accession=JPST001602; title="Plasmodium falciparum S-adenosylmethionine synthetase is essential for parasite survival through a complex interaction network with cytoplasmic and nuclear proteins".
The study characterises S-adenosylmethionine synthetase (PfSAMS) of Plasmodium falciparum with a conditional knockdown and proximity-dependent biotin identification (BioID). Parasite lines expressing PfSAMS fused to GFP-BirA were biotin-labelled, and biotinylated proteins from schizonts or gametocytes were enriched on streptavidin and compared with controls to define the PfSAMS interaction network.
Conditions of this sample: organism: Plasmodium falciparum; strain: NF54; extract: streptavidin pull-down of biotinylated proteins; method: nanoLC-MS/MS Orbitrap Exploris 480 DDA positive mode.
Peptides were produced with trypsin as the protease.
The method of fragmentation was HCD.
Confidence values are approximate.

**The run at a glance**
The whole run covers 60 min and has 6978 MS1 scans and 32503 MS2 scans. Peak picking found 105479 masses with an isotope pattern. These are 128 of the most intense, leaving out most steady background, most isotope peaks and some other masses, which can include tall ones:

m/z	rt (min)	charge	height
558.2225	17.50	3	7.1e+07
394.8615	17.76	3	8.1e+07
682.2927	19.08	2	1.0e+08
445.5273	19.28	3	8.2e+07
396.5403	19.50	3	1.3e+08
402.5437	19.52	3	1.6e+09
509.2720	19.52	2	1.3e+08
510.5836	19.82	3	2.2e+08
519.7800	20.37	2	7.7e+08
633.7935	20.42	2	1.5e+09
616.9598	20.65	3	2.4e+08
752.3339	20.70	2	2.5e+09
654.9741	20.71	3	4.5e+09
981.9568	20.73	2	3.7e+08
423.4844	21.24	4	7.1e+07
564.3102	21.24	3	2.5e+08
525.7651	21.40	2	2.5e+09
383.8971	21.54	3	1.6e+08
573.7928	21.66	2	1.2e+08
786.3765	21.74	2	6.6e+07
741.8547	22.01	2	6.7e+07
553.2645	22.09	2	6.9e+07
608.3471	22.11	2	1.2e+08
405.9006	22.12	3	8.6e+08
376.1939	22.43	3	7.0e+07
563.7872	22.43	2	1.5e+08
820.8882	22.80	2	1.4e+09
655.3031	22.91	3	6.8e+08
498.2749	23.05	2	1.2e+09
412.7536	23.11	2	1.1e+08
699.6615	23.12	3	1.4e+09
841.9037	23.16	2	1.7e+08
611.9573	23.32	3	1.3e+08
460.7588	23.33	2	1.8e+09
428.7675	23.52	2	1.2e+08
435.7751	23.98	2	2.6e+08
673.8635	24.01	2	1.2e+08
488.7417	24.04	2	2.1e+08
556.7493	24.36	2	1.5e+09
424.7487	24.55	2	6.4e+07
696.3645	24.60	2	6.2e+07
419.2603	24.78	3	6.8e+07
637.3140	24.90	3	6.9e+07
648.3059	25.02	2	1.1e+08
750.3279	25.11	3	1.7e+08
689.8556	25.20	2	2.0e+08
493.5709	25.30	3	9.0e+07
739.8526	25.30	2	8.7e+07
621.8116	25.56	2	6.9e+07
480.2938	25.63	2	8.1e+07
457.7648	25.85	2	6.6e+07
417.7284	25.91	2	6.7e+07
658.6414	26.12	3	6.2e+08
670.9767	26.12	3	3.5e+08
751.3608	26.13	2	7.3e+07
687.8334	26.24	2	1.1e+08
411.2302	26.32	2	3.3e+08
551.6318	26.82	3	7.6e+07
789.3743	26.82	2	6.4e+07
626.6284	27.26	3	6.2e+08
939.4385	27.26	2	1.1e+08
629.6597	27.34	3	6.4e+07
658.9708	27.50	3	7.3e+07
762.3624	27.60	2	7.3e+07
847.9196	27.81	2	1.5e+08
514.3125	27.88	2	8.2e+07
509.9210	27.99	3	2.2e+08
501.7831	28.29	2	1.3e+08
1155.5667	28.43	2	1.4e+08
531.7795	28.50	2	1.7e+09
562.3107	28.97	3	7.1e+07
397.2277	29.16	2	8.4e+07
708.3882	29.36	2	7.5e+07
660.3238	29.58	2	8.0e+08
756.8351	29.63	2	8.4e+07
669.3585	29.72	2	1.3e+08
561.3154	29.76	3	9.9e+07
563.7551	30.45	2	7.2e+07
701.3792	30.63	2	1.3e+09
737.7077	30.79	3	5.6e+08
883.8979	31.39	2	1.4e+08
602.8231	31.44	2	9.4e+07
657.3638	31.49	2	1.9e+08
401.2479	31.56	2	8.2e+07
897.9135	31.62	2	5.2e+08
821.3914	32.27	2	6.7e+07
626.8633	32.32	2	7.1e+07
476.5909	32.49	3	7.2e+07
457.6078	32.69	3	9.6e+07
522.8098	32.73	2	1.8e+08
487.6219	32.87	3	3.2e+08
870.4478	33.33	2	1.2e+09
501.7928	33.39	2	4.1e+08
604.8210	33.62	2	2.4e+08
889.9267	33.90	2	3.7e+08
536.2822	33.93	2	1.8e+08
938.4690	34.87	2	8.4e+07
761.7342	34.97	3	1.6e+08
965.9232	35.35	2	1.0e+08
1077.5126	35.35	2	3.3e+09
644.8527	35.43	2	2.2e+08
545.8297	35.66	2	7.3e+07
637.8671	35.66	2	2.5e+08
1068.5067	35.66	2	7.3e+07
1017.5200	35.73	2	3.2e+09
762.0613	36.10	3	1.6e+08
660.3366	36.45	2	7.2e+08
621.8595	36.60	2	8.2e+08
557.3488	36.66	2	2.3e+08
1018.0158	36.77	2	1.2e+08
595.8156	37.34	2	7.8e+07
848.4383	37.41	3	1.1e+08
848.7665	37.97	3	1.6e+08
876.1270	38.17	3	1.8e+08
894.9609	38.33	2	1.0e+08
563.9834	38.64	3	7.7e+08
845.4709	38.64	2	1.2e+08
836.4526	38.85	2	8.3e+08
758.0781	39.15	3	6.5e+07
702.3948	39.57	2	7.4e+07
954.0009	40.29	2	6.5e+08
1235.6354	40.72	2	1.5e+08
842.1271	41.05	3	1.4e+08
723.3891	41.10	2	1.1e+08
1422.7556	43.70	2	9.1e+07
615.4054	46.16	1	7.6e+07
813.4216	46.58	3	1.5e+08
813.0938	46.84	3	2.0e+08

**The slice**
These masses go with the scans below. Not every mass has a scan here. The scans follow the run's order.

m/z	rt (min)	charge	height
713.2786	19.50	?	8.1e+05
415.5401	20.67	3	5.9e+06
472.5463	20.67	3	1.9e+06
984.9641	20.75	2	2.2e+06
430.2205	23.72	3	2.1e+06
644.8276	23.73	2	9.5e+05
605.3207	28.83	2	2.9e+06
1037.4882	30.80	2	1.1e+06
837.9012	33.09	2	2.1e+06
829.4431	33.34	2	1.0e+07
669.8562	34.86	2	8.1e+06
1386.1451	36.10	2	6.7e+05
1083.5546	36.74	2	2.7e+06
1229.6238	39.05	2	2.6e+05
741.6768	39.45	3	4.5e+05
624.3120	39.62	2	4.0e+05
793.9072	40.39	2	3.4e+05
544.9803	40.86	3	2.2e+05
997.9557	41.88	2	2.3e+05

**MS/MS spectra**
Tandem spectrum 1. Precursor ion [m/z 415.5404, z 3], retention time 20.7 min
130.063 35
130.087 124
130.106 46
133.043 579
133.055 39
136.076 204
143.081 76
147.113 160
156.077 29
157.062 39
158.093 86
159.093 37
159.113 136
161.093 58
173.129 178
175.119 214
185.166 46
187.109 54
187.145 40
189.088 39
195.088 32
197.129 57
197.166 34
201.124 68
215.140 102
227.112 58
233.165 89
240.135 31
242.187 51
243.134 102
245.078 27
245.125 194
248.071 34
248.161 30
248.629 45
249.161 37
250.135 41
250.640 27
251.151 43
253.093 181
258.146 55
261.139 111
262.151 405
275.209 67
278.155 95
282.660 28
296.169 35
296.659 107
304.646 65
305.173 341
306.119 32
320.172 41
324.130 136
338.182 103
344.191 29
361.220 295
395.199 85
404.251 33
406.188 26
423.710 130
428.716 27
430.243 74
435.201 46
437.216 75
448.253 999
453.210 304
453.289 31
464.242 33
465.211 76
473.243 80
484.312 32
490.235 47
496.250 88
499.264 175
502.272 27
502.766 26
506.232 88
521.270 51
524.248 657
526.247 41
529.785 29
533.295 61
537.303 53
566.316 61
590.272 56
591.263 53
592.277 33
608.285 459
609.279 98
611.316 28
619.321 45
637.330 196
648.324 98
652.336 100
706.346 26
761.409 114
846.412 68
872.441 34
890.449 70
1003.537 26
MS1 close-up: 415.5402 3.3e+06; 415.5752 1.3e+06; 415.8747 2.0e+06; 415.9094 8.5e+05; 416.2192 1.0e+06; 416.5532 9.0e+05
Top candidate: SIHDALC[Carbamidomethyl]SVSR
Match probability: 99%
What each peak is:
175.119,y1
262.151,y2
361.220,y3
448.253,y4
608.285,y5
304.646,y5^2
201.124,b2
338.182,b3
453.210,b4
227.112,b4^2
524.248,b5
637.330,b6
158.093,y1-17
245.125,y2-17
344.191,y3-17
430.243,y4-18
590.272,y5-18
591.263,y5-17
320.172,b3-18
435.201,b4-18
506.232,b5-18
619.321,b6-18
173.129,a2
496.250,a5
159.113,int. SV-28
187.109,int. SV
248.071,int. C[Carbamidomethyl]S
251.151,int. IH
253.093,int. HD
324.130,int. HDA
437.216,int. IHDA
133.043,imm. C(cam)
Further peaks fit a co-eluting peptide: LKLEIDEEKK, 3+, precursor 415.58. Ions: y1 147.113, b2 242.187, y2 275.209, y3 404.251, b4 484.312, y4 533.295, y5 648.324, y6 761.409, y7 890.449, y8 1003.537

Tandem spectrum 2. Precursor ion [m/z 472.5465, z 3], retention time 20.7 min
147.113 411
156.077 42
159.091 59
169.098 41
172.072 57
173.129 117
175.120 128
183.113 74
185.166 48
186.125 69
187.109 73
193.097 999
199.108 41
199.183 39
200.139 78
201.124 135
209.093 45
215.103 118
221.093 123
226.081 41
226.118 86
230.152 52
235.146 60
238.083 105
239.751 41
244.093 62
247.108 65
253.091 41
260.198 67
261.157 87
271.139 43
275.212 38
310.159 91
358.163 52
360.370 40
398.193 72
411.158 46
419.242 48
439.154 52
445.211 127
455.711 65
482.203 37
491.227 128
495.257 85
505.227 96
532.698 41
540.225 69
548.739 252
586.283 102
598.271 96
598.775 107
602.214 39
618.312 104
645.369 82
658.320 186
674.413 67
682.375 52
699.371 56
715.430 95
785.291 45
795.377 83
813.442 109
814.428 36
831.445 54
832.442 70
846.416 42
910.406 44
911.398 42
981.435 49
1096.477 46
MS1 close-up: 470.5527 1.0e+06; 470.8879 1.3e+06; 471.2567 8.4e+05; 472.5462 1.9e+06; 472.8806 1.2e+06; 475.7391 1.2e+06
Top candidate: GYVDADHYSNFK
Match probability: 99%
What each peak is:
147.113,y1
495.257,y4
658.320,y5
795.377,y6
398.193,y6^2
910.406,y7
455.711,y7^2
981.435,y8
491.227,y8^2
1096.477,y9
548.739,y9^2
598.271,y10^2
221.093,b2
540.225,y9-17^2
193.097,a2
187.109,int. VD-28
215.103,int. VD
439.154,int. DADH
598.775,y10^2 13C

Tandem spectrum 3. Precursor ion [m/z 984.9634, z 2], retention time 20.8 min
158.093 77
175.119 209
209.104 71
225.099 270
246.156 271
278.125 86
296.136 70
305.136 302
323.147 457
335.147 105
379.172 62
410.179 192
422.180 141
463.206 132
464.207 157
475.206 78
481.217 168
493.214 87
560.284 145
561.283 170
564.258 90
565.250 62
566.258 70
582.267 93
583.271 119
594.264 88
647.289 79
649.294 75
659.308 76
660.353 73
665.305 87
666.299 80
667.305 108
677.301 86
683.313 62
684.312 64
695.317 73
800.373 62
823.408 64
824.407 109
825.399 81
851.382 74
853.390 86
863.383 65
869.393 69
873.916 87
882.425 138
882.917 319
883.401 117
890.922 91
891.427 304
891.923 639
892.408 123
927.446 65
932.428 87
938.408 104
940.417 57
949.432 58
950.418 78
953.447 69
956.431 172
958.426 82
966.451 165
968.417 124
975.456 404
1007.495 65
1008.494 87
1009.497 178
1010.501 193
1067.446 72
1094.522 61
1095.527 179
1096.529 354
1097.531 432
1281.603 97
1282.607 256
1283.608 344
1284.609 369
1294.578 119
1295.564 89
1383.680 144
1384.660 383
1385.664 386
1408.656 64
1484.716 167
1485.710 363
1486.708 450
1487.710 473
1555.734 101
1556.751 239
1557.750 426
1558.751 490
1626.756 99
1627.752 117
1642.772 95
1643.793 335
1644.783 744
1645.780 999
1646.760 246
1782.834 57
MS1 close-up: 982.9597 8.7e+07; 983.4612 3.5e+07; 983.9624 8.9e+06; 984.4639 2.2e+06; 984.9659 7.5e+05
Top candidate: no peptide assigned

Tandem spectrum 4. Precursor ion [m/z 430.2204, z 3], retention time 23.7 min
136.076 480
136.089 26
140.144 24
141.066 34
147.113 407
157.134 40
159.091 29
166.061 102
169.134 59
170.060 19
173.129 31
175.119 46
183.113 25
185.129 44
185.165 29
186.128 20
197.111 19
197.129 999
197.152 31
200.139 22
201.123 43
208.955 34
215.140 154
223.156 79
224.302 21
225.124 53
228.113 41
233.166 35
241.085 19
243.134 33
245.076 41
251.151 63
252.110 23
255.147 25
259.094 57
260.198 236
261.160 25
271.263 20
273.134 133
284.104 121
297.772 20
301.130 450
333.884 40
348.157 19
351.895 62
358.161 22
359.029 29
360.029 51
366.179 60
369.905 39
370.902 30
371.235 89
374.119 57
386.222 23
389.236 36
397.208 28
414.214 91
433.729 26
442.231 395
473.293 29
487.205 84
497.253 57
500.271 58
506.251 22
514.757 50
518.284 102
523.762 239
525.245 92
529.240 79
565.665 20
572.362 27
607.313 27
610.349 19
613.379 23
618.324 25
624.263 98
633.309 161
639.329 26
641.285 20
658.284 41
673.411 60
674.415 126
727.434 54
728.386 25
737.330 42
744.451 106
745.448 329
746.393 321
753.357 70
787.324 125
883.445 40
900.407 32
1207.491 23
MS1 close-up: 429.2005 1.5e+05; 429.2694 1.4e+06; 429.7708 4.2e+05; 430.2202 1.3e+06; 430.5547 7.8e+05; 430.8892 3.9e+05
Top candidate: EIYHIDEEIK
Match probability: 99%
What each peak is:
147.113,y1
260.198,y2
389.236,y3
518.284,y4
633.309,y5
746.393,y6
883.445,y7
442.231,y7^2
523.762,y8^2
243.134,b2
900.407,b7
371.235,y3-18
500.271,y4-18
728.386,y6-18
514.757,y8-18^2
225.124,b2-18
525.245,b4-18
753.357,b6-18
215.140,a2
358.161,int. IDE
366.179,int. HID
374.119,int. DEE
414.214,int. IYH
487.205,int. IDEE
529.240,int. YHID
136.076,imm. Y

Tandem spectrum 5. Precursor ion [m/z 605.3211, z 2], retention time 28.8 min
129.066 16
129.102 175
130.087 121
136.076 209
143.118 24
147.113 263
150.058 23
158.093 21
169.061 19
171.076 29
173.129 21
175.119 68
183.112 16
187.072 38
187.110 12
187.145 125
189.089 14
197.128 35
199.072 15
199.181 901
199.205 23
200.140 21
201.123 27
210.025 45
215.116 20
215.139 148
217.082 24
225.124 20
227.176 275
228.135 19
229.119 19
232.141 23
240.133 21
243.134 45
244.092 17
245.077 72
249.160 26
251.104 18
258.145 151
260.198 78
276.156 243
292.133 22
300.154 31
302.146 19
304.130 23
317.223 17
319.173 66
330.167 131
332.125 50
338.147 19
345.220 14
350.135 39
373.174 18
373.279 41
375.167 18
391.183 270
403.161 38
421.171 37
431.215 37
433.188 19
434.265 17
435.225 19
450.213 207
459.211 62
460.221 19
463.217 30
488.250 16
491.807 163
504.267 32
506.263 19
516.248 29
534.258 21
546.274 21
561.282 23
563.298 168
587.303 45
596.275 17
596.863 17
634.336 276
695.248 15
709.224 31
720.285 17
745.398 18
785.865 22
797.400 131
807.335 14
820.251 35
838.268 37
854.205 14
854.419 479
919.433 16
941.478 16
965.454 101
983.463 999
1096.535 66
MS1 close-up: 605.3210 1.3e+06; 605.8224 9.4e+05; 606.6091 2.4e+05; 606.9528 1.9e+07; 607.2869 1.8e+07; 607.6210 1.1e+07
Top candidate: LIEGYAIMSGR
Match probability: 99%
What each peak is:
175.119,y1
232.141,y2
319.173,y3
450.213,y4
563.298,y5
634.336,y6
797.400,y7
854.419,y8
983.463,y9
227.176,b2
158.093,y1-17
215.116,y2-17
302.146,y3-17
433.188,y4-17
546.274,y5-17
965.454,y9-18
199.181,a2
169.061,int. EG-18
187.072,int. EG
215.139,int. IE-28
225.124,int. IE-18
243.134,int. IE
300.154,int. IEG
332.125,int. EGY-18
350.135,int. EGY
421.171,int. EGYA
463.217,int. IEGY
136.076,imm. Y

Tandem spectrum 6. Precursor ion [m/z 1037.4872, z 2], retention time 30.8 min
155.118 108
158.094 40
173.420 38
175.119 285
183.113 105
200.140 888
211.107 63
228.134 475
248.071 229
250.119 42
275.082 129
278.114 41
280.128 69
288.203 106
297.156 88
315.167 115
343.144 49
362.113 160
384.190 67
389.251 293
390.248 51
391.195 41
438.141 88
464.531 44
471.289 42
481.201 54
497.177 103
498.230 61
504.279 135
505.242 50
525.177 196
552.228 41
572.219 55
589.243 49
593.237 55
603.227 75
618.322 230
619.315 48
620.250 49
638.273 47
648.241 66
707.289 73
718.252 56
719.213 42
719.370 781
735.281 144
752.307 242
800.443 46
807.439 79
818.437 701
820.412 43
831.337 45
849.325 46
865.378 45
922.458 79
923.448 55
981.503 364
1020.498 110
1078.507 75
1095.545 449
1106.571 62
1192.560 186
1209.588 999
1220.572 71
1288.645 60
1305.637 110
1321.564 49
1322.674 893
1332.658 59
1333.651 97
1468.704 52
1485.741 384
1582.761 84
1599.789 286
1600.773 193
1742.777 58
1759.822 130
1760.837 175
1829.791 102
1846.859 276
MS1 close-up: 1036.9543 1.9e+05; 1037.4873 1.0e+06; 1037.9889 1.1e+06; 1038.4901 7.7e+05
Top candidate: NISC[Carbamidomethyl]NYLNNYVTNDTLR
Match probability: 99%
What each peak is:
175.119,y1
288.203,y2
389.251,y3
504.279,y4
618.322,y5
719.370,y6
818.437,y7
981.503,y8
1095.545,y9
1209.588,y10
1322.674,y11
1485.741,y12
1599.789,y13
1759.822,y14
1846.859,y15
228.134,b2
315.167,b3
589.243,b5
752.307,b6
158.094,y1-17
1078.507,y9-17
1192.560,y10-17
1305.637,y11-17
1468.704,y12-17
1582.761,y13-17
1742.777,y14-17
211.107,b2-17
297.156,b3-18
572.219,b5-17
735.281,b6-17
200.140,a2
248.071,int. SC[Carbamidomethyl]
250.119,int. NY-28
275.082,int. C[Carbamidomethyl]N
278.114,int. NY
362.113,int. SC[Carbamidomethyl]N
505.242,int. NYLN
525.177,int. SC[Carbamidomethyl]NY
1760.837,y14 13C

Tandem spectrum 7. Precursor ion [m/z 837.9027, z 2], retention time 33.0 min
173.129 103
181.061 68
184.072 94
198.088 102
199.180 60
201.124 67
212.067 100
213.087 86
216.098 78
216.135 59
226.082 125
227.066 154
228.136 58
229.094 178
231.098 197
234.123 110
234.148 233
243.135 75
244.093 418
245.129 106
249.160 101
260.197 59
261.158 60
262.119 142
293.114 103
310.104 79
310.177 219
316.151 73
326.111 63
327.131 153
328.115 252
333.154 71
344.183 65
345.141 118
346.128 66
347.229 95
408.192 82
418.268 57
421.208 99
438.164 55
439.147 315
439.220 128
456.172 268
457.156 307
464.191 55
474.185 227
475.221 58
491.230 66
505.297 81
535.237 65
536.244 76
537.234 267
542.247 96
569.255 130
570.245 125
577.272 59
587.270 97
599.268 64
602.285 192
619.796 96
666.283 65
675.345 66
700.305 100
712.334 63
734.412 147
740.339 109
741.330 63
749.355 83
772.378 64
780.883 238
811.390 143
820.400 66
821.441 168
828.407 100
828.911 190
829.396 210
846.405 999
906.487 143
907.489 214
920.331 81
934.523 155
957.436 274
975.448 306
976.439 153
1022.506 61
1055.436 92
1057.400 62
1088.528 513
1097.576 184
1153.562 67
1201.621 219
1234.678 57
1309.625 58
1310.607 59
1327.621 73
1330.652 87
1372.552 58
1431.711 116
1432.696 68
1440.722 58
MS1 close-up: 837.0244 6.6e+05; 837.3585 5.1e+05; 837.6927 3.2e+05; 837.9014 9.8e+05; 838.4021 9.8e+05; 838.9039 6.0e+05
Top candidate: QDTEIIEPFYEYK
Match probability: 99%
What each peak is:
310.177,y2
439.220,y3
602.285,y4
749.355,y5
846.405,y6
975.448,y7
1088.528,y8
1201.621,y9
1330.652,y10
1431.711,y11
244.093,b2
345.141,b3
474.185,b4
587.270,b5
829.396,b7
421.208,y3-18
957.436,y7-18
226.082,b2-18
227.066,b2-17
327.131,b3-18
328.115,b3-17
456.172,b4-18
457.156,b4-17
569.255,b5-18
570.245,b5-17
811.390,b7-18
216.098,a2
213.087,int. TE-18
231.098,int. TE
243.135,int. EI
245.129,int. PF
293.114,int. YE
344.183,int. TEI
346.128,int. DTE
408.192,int. PFY
537.234,int. EPFY
700.305,int. PFYEY

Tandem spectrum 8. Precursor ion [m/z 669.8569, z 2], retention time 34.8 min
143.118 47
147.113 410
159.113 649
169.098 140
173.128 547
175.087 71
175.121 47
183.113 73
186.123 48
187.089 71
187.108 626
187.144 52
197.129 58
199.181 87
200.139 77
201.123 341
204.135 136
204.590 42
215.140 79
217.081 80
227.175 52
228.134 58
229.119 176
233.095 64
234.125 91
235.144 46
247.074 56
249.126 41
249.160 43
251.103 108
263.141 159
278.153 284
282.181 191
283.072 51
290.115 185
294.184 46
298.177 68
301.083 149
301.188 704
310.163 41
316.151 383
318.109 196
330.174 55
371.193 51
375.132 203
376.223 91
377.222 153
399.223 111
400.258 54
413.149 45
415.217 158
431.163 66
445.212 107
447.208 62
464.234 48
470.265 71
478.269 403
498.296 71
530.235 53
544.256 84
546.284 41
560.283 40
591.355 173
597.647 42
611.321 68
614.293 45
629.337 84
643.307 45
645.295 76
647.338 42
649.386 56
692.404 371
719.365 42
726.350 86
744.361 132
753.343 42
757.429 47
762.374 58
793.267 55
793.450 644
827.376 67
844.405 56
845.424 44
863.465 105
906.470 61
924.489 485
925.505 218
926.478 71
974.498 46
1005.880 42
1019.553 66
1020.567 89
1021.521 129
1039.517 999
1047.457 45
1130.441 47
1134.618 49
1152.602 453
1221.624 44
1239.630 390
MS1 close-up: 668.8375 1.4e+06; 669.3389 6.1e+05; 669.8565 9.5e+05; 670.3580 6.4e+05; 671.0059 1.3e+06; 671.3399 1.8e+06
Top candidate: VSLDMTTLTVMK
Match probability: 99%
What each peak is:
147.113,y1
278.153,y2
377.222,y3
478.269,y4
591.355,y5
692.404,y6
793.450,y7
924.489,y8
1039.517,y9
1152.602,y10
1239.630,y11
187.108,b2
415.217,b4
1221.624,y11-18
611.321,y11-18^2
169.098,b2-18
282.181,b3-18
159.113,a2
173.128,int. SL-28
183.113,int. SL-18
187.144,int. TL-28
197.129,int. TL-18
201.123,int. SL
215.140,int. TL
229.119,int. LD
233.095,int. MT
247.074,int. DM
316.151,int. SLD

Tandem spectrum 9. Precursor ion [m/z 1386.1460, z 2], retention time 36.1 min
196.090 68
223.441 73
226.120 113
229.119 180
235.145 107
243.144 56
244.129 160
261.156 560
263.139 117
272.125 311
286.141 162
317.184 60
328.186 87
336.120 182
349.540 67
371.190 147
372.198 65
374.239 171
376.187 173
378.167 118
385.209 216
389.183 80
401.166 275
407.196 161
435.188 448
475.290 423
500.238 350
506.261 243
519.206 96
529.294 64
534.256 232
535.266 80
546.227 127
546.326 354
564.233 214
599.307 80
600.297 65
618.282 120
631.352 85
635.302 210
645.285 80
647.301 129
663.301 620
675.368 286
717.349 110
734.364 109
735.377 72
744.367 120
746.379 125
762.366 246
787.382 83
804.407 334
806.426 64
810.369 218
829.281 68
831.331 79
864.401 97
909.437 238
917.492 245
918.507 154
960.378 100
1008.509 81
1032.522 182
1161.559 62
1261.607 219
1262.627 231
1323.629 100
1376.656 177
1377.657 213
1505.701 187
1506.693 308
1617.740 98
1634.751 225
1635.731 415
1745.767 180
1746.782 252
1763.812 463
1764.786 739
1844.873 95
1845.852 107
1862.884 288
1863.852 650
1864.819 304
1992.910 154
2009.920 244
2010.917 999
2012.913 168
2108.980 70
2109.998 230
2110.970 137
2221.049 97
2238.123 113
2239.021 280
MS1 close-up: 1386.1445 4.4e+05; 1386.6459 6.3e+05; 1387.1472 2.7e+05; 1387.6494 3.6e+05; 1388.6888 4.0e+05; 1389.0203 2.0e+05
Top candidate: VYDGVEVFVEEEDTQDIEEATINK
Match probability: 99%
What each peak is:
261.156,y2
374.239,y3
475.290,y4
546.326,y5
675.368,y6
804.407,y7
917.492,y8
1032.522,y9
1376.656,y12
1505.701,y13
1634.751,y14
2009.920,y17
2108.980,y18
263.139,b2
378.167,b3
435.188,b4
534.256,b5
663.301,b6
762.366,b7
909.437,b8
1008.509,b9
243.144,y2-18
244.129,y2-17
529.294,y5-17
787.382,y7-17
1745.767,y15-18
1746.782,y15-17
1845.852,y16-17
1992.910,y17-17
645.285,b6-18
744.367,b7-18
235.145,a2
407.196,a4
506.261,a5
635.302,a6
229.119,int. VE
272.125,int. DGV
286.141,int. GVE
328.186,int. VEV
336.120,int. YDG
376.187,int. EVF
385.209,int. GVEV
401.166,int. DGVE
1377.657,y12 13C
1506.693,y13 13C

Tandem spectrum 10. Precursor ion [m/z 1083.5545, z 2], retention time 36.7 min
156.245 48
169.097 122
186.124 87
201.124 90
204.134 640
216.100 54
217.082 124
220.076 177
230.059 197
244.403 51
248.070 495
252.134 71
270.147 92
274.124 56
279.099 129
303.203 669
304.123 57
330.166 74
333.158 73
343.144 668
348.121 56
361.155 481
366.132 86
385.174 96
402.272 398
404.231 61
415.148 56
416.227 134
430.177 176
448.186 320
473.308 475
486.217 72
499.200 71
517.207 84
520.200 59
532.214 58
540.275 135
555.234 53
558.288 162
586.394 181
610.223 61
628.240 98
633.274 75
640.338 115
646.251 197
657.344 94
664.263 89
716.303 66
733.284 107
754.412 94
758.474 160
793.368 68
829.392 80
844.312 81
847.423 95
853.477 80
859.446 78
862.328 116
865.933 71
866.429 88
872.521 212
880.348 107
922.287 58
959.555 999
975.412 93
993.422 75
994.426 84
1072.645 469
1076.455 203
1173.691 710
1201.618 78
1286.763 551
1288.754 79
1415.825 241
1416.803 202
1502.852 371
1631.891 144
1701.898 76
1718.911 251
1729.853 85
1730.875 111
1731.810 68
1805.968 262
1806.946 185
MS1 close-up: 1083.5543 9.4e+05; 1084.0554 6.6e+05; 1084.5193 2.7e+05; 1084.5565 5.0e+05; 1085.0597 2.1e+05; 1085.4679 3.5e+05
Top candidate: C[Carbamidomethyl]SLSSESELTISNTALAVVGK
Match probability: 99%
What each peak is:
204.134,y2
303.203,y3
402.272,y4
473.308,y5
586.394,y6
758.474,y8
872.521,y9
959.555,y10
1072.645,y11
1173.691,y12
1286.763,y13
1415.825,y14
1502.852,y15
1631.891,y16
1718.911,y17
1805.968,y18
248.070,b2
361.155,b3
448.186,b4
664.263,b6
880.348,b8
993.422,b9
186.124,y2-18
1701.898,y17-17
230.059,b2-18
343.144,b3-18
430.177,b4-18
517.207,b5-18
646.251,b6-18
733.284,b7-18
862.328,b8-18
975.412,b9-18
1076.455,b10-18
220.076,a2
333.158,a3
201.124,int. SL
216.100,int. NT
217.082,int. SE
330.166,int. SEL
994.426,b9 13C

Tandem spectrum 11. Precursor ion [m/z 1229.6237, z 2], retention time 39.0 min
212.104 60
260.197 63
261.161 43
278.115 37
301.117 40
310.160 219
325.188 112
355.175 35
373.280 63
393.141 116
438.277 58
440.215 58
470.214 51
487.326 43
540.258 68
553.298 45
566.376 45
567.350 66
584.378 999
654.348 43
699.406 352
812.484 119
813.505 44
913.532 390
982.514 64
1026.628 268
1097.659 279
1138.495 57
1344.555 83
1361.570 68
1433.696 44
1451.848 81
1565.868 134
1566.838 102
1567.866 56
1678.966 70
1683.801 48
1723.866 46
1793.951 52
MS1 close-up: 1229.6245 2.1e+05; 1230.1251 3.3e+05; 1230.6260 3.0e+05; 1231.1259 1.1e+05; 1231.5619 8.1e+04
Top candidate: YNDASNDLNK[Biotin]ALTIDPNLLK
Match probability: 90%
What each peak is:
260.197,y2
373.280,y3
487.326,y4
584.378,y5
699.406,y6
812.484,y7
913.532,y8
1026.628,y9
1097.659,y10
1451.848,y11
1565.868,y12
1678.966,y13
1793.951,y14
278.115,b2
393.141,b3
1361.570,b10
567.350,y5-17
1344.555,b10-17
212.104,int. PN
301.117,int. NDA
325.188,int. PNL
440.215,int. IDPN
540.258,int. NK[Biotin]A

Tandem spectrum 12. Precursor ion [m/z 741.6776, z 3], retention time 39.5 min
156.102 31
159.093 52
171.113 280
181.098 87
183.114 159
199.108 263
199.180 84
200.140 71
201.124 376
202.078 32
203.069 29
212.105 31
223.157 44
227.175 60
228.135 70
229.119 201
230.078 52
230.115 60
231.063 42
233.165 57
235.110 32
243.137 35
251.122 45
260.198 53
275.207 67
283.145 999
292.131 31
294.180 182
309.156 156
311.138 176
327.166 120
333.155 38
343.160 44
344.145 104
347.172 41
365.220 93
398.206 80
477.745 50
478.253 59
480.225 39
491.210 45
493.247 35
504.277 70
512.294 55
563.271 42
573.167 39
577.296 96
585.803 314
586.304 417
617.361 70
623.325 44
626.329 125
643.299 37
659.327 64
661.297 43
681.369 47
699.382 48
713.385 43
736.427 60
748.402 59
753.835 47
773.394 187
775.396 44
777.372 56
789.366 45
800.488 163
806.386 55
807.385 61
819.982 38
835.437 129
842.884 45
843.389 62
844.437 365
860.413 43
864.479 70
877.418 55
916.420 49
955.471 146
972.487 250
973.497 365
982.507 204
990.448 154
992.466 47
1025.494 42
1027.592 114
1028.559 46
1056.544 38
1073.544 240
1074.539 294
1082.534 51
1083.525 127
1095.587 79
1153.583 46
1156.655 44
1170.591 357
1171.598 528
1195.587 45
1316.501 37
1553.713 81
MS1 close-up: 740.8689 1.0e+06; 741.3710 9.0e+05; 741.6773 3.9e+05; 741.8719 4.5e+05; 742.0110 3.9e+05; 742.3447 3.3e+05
Top candidate: EVYFMNDNDLFSMLNDKK
Match probability: 90%
What each peak is:
275.207,y2
504.277,y4
617.361,y5
748.402,y6
835.437,y7
982.507,y8
1095.587,y9
1553.713,y13
777.372,y13^2
842.884,y14^2
916.420,y15^2
229.119,b2
201.124,a2
843.389,y14^2 13C
Further peaks fit a co-eluting peptide: YFPTQAFNFAFK, 2+, precursor 740.87. Ions: y2 294.180, b2 311.138, y3 365.220, y5 626.329, y6 773.394, y7 844.437, y8 972.487, y9 1073.544, y10 1170.591

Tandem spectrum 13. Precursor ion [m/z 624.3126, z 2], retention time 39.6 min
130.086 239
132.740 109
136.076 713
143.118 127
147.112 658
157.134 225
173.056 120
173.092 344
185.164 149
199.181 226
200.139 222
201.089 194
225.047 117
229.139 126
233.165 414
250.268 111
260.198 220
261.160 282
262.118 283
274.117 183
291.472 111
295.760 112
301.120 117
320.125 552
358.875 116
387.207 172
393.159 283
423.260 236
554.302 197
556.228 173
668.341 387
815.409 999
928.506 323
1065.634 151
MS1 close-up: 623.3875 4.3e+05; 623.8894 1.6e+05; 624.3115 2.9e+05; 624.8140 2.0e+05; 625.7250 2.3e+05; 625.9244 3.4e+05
Top candidate: GDFLFNMYLK
Match probability: 99%
What each peak is:
147.112,y1
260.198,y2
423.260,y3
554.302,y4
668.341,y5
815.409,y6
928.506,y7
173.056,b2
320.125,b3
130.086,y1-17
233.165,int. FL-28
261.160,int. FL
262.118,int. FN
393.159,int. FNM
136.076,imm. Y

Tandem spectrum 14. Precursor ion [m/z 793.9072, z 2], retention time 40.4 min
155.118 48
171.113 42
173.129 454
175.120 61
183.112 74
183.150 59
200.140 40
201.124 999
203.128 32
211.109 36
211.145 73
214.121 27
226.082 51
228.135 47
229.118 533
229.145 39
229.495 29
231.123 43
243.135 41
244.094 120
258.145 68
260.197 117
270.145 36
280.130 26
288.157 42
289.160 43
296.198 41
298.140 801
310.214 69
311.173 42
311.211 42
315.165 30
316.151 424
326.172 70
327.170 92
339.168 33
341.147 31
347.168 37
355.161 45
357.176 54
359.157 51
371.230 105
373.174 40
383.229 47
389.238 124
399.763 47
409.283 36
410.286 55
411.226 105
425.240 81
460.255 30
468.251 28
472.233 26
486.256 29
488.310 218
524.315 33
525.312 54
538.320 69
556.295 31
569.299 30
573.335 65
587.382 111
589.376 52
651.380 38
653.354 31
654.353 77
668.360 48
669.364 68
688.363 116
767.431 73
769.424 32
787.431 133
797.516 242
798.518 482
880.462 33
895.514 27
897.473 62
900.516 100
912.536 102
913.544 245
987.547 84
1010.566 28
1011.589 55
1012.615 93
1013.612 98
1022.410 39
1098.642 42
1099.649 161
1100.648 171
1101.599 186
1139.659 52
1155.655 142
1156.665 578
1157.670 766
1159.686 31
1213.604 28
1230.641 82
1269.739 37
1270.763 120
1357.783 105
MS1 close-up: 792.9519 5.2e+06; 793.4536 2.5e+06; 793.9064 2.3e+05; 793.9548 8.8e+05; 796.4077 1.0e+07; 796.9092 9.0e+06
Top candidate: ENLENSLVDLLGDR
Match probability: 90%
What each peak is:
175.120,y1
347.168,y3
460.255,y4
573.335,y5
688.363,y6
787.431,y7
900.516,y8
987.547,y9
1101.599,y10
1230.641,y11
244.094,b2
357.176,b3
769.424,y7-18
1213.604,y11-17
226.082,b2-18
339.168,b3-18

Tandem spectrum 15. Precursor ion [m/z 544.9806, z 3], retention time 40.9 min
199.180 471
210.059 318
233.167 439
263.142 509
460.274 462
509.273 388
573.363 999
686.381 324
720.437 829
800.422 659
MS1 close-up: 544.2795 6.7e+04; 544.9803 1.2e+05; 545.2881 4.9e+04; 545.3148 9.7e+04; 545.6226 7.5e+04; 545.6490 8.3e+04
Top candidate: LKDTDLNLFLEALK
Match probability: 90%
What each peak is:
460.274,y4
573.363,y5
720.437,y6
686.381,b6
800.422,b7

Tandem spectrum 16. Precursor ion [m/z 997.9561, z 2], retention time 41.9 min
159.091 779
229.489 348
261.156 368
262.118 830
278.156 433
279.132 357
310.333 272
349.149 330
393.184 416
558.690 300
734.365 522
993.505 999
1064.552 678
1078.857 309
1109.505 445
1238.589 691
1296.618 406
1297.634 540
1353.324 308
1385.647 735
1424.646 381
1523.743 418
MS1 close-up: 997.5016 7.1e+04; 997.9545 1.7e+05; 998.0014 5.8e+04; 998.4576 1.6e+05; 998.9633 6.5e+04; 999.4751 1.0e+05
Top candidate: FNSNFFENNFDLIDMK
Match probability: 90%
What each peak is:
278.156,y2
393.184,y3
734.365,y6
1238.589,y10
1385.647,y11
262.118,b2
349.149,b3

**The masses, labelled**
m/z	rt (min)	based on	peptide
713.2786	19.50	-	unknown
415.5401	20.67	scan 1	SIHDALC[Carbamidomethyl]SVSR
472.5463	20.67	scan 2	GYVDADHYSNFK
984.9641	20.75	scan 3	unknown
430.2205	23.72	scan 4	EIYHIDEEIK
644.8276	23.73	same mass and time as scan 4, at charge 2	EIYHIDEEIK
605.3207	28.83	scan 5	LIEGYAIMSGR
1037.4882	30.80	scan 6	NISC[Carbamidomethyl]NYLNNYVTNDTLR
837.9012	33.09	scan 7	QDTEIIEPFYEYK
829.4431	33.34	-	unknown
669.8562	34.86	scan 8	VSLDMTTLTVMK
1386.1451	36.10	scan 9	VYDGVEVFVEEEDTQDIEEATINK
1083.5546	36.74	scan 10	C[Carbamidomethyl]SLSSESELTISNTALAVVGK
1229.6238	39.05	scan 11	YNDASNDLNK[Biotin]ALTIDPNLLK
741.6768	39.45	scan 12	EVYFMNDNDLFSMLNDKK
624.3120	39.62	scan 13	GDFLFNMYLK
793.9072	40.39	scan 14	ENLENSLVDLLGDR
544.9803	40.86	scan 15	LKDTDLNLFLEALK
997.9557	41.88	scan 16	FNSNFFENNFDLIDMK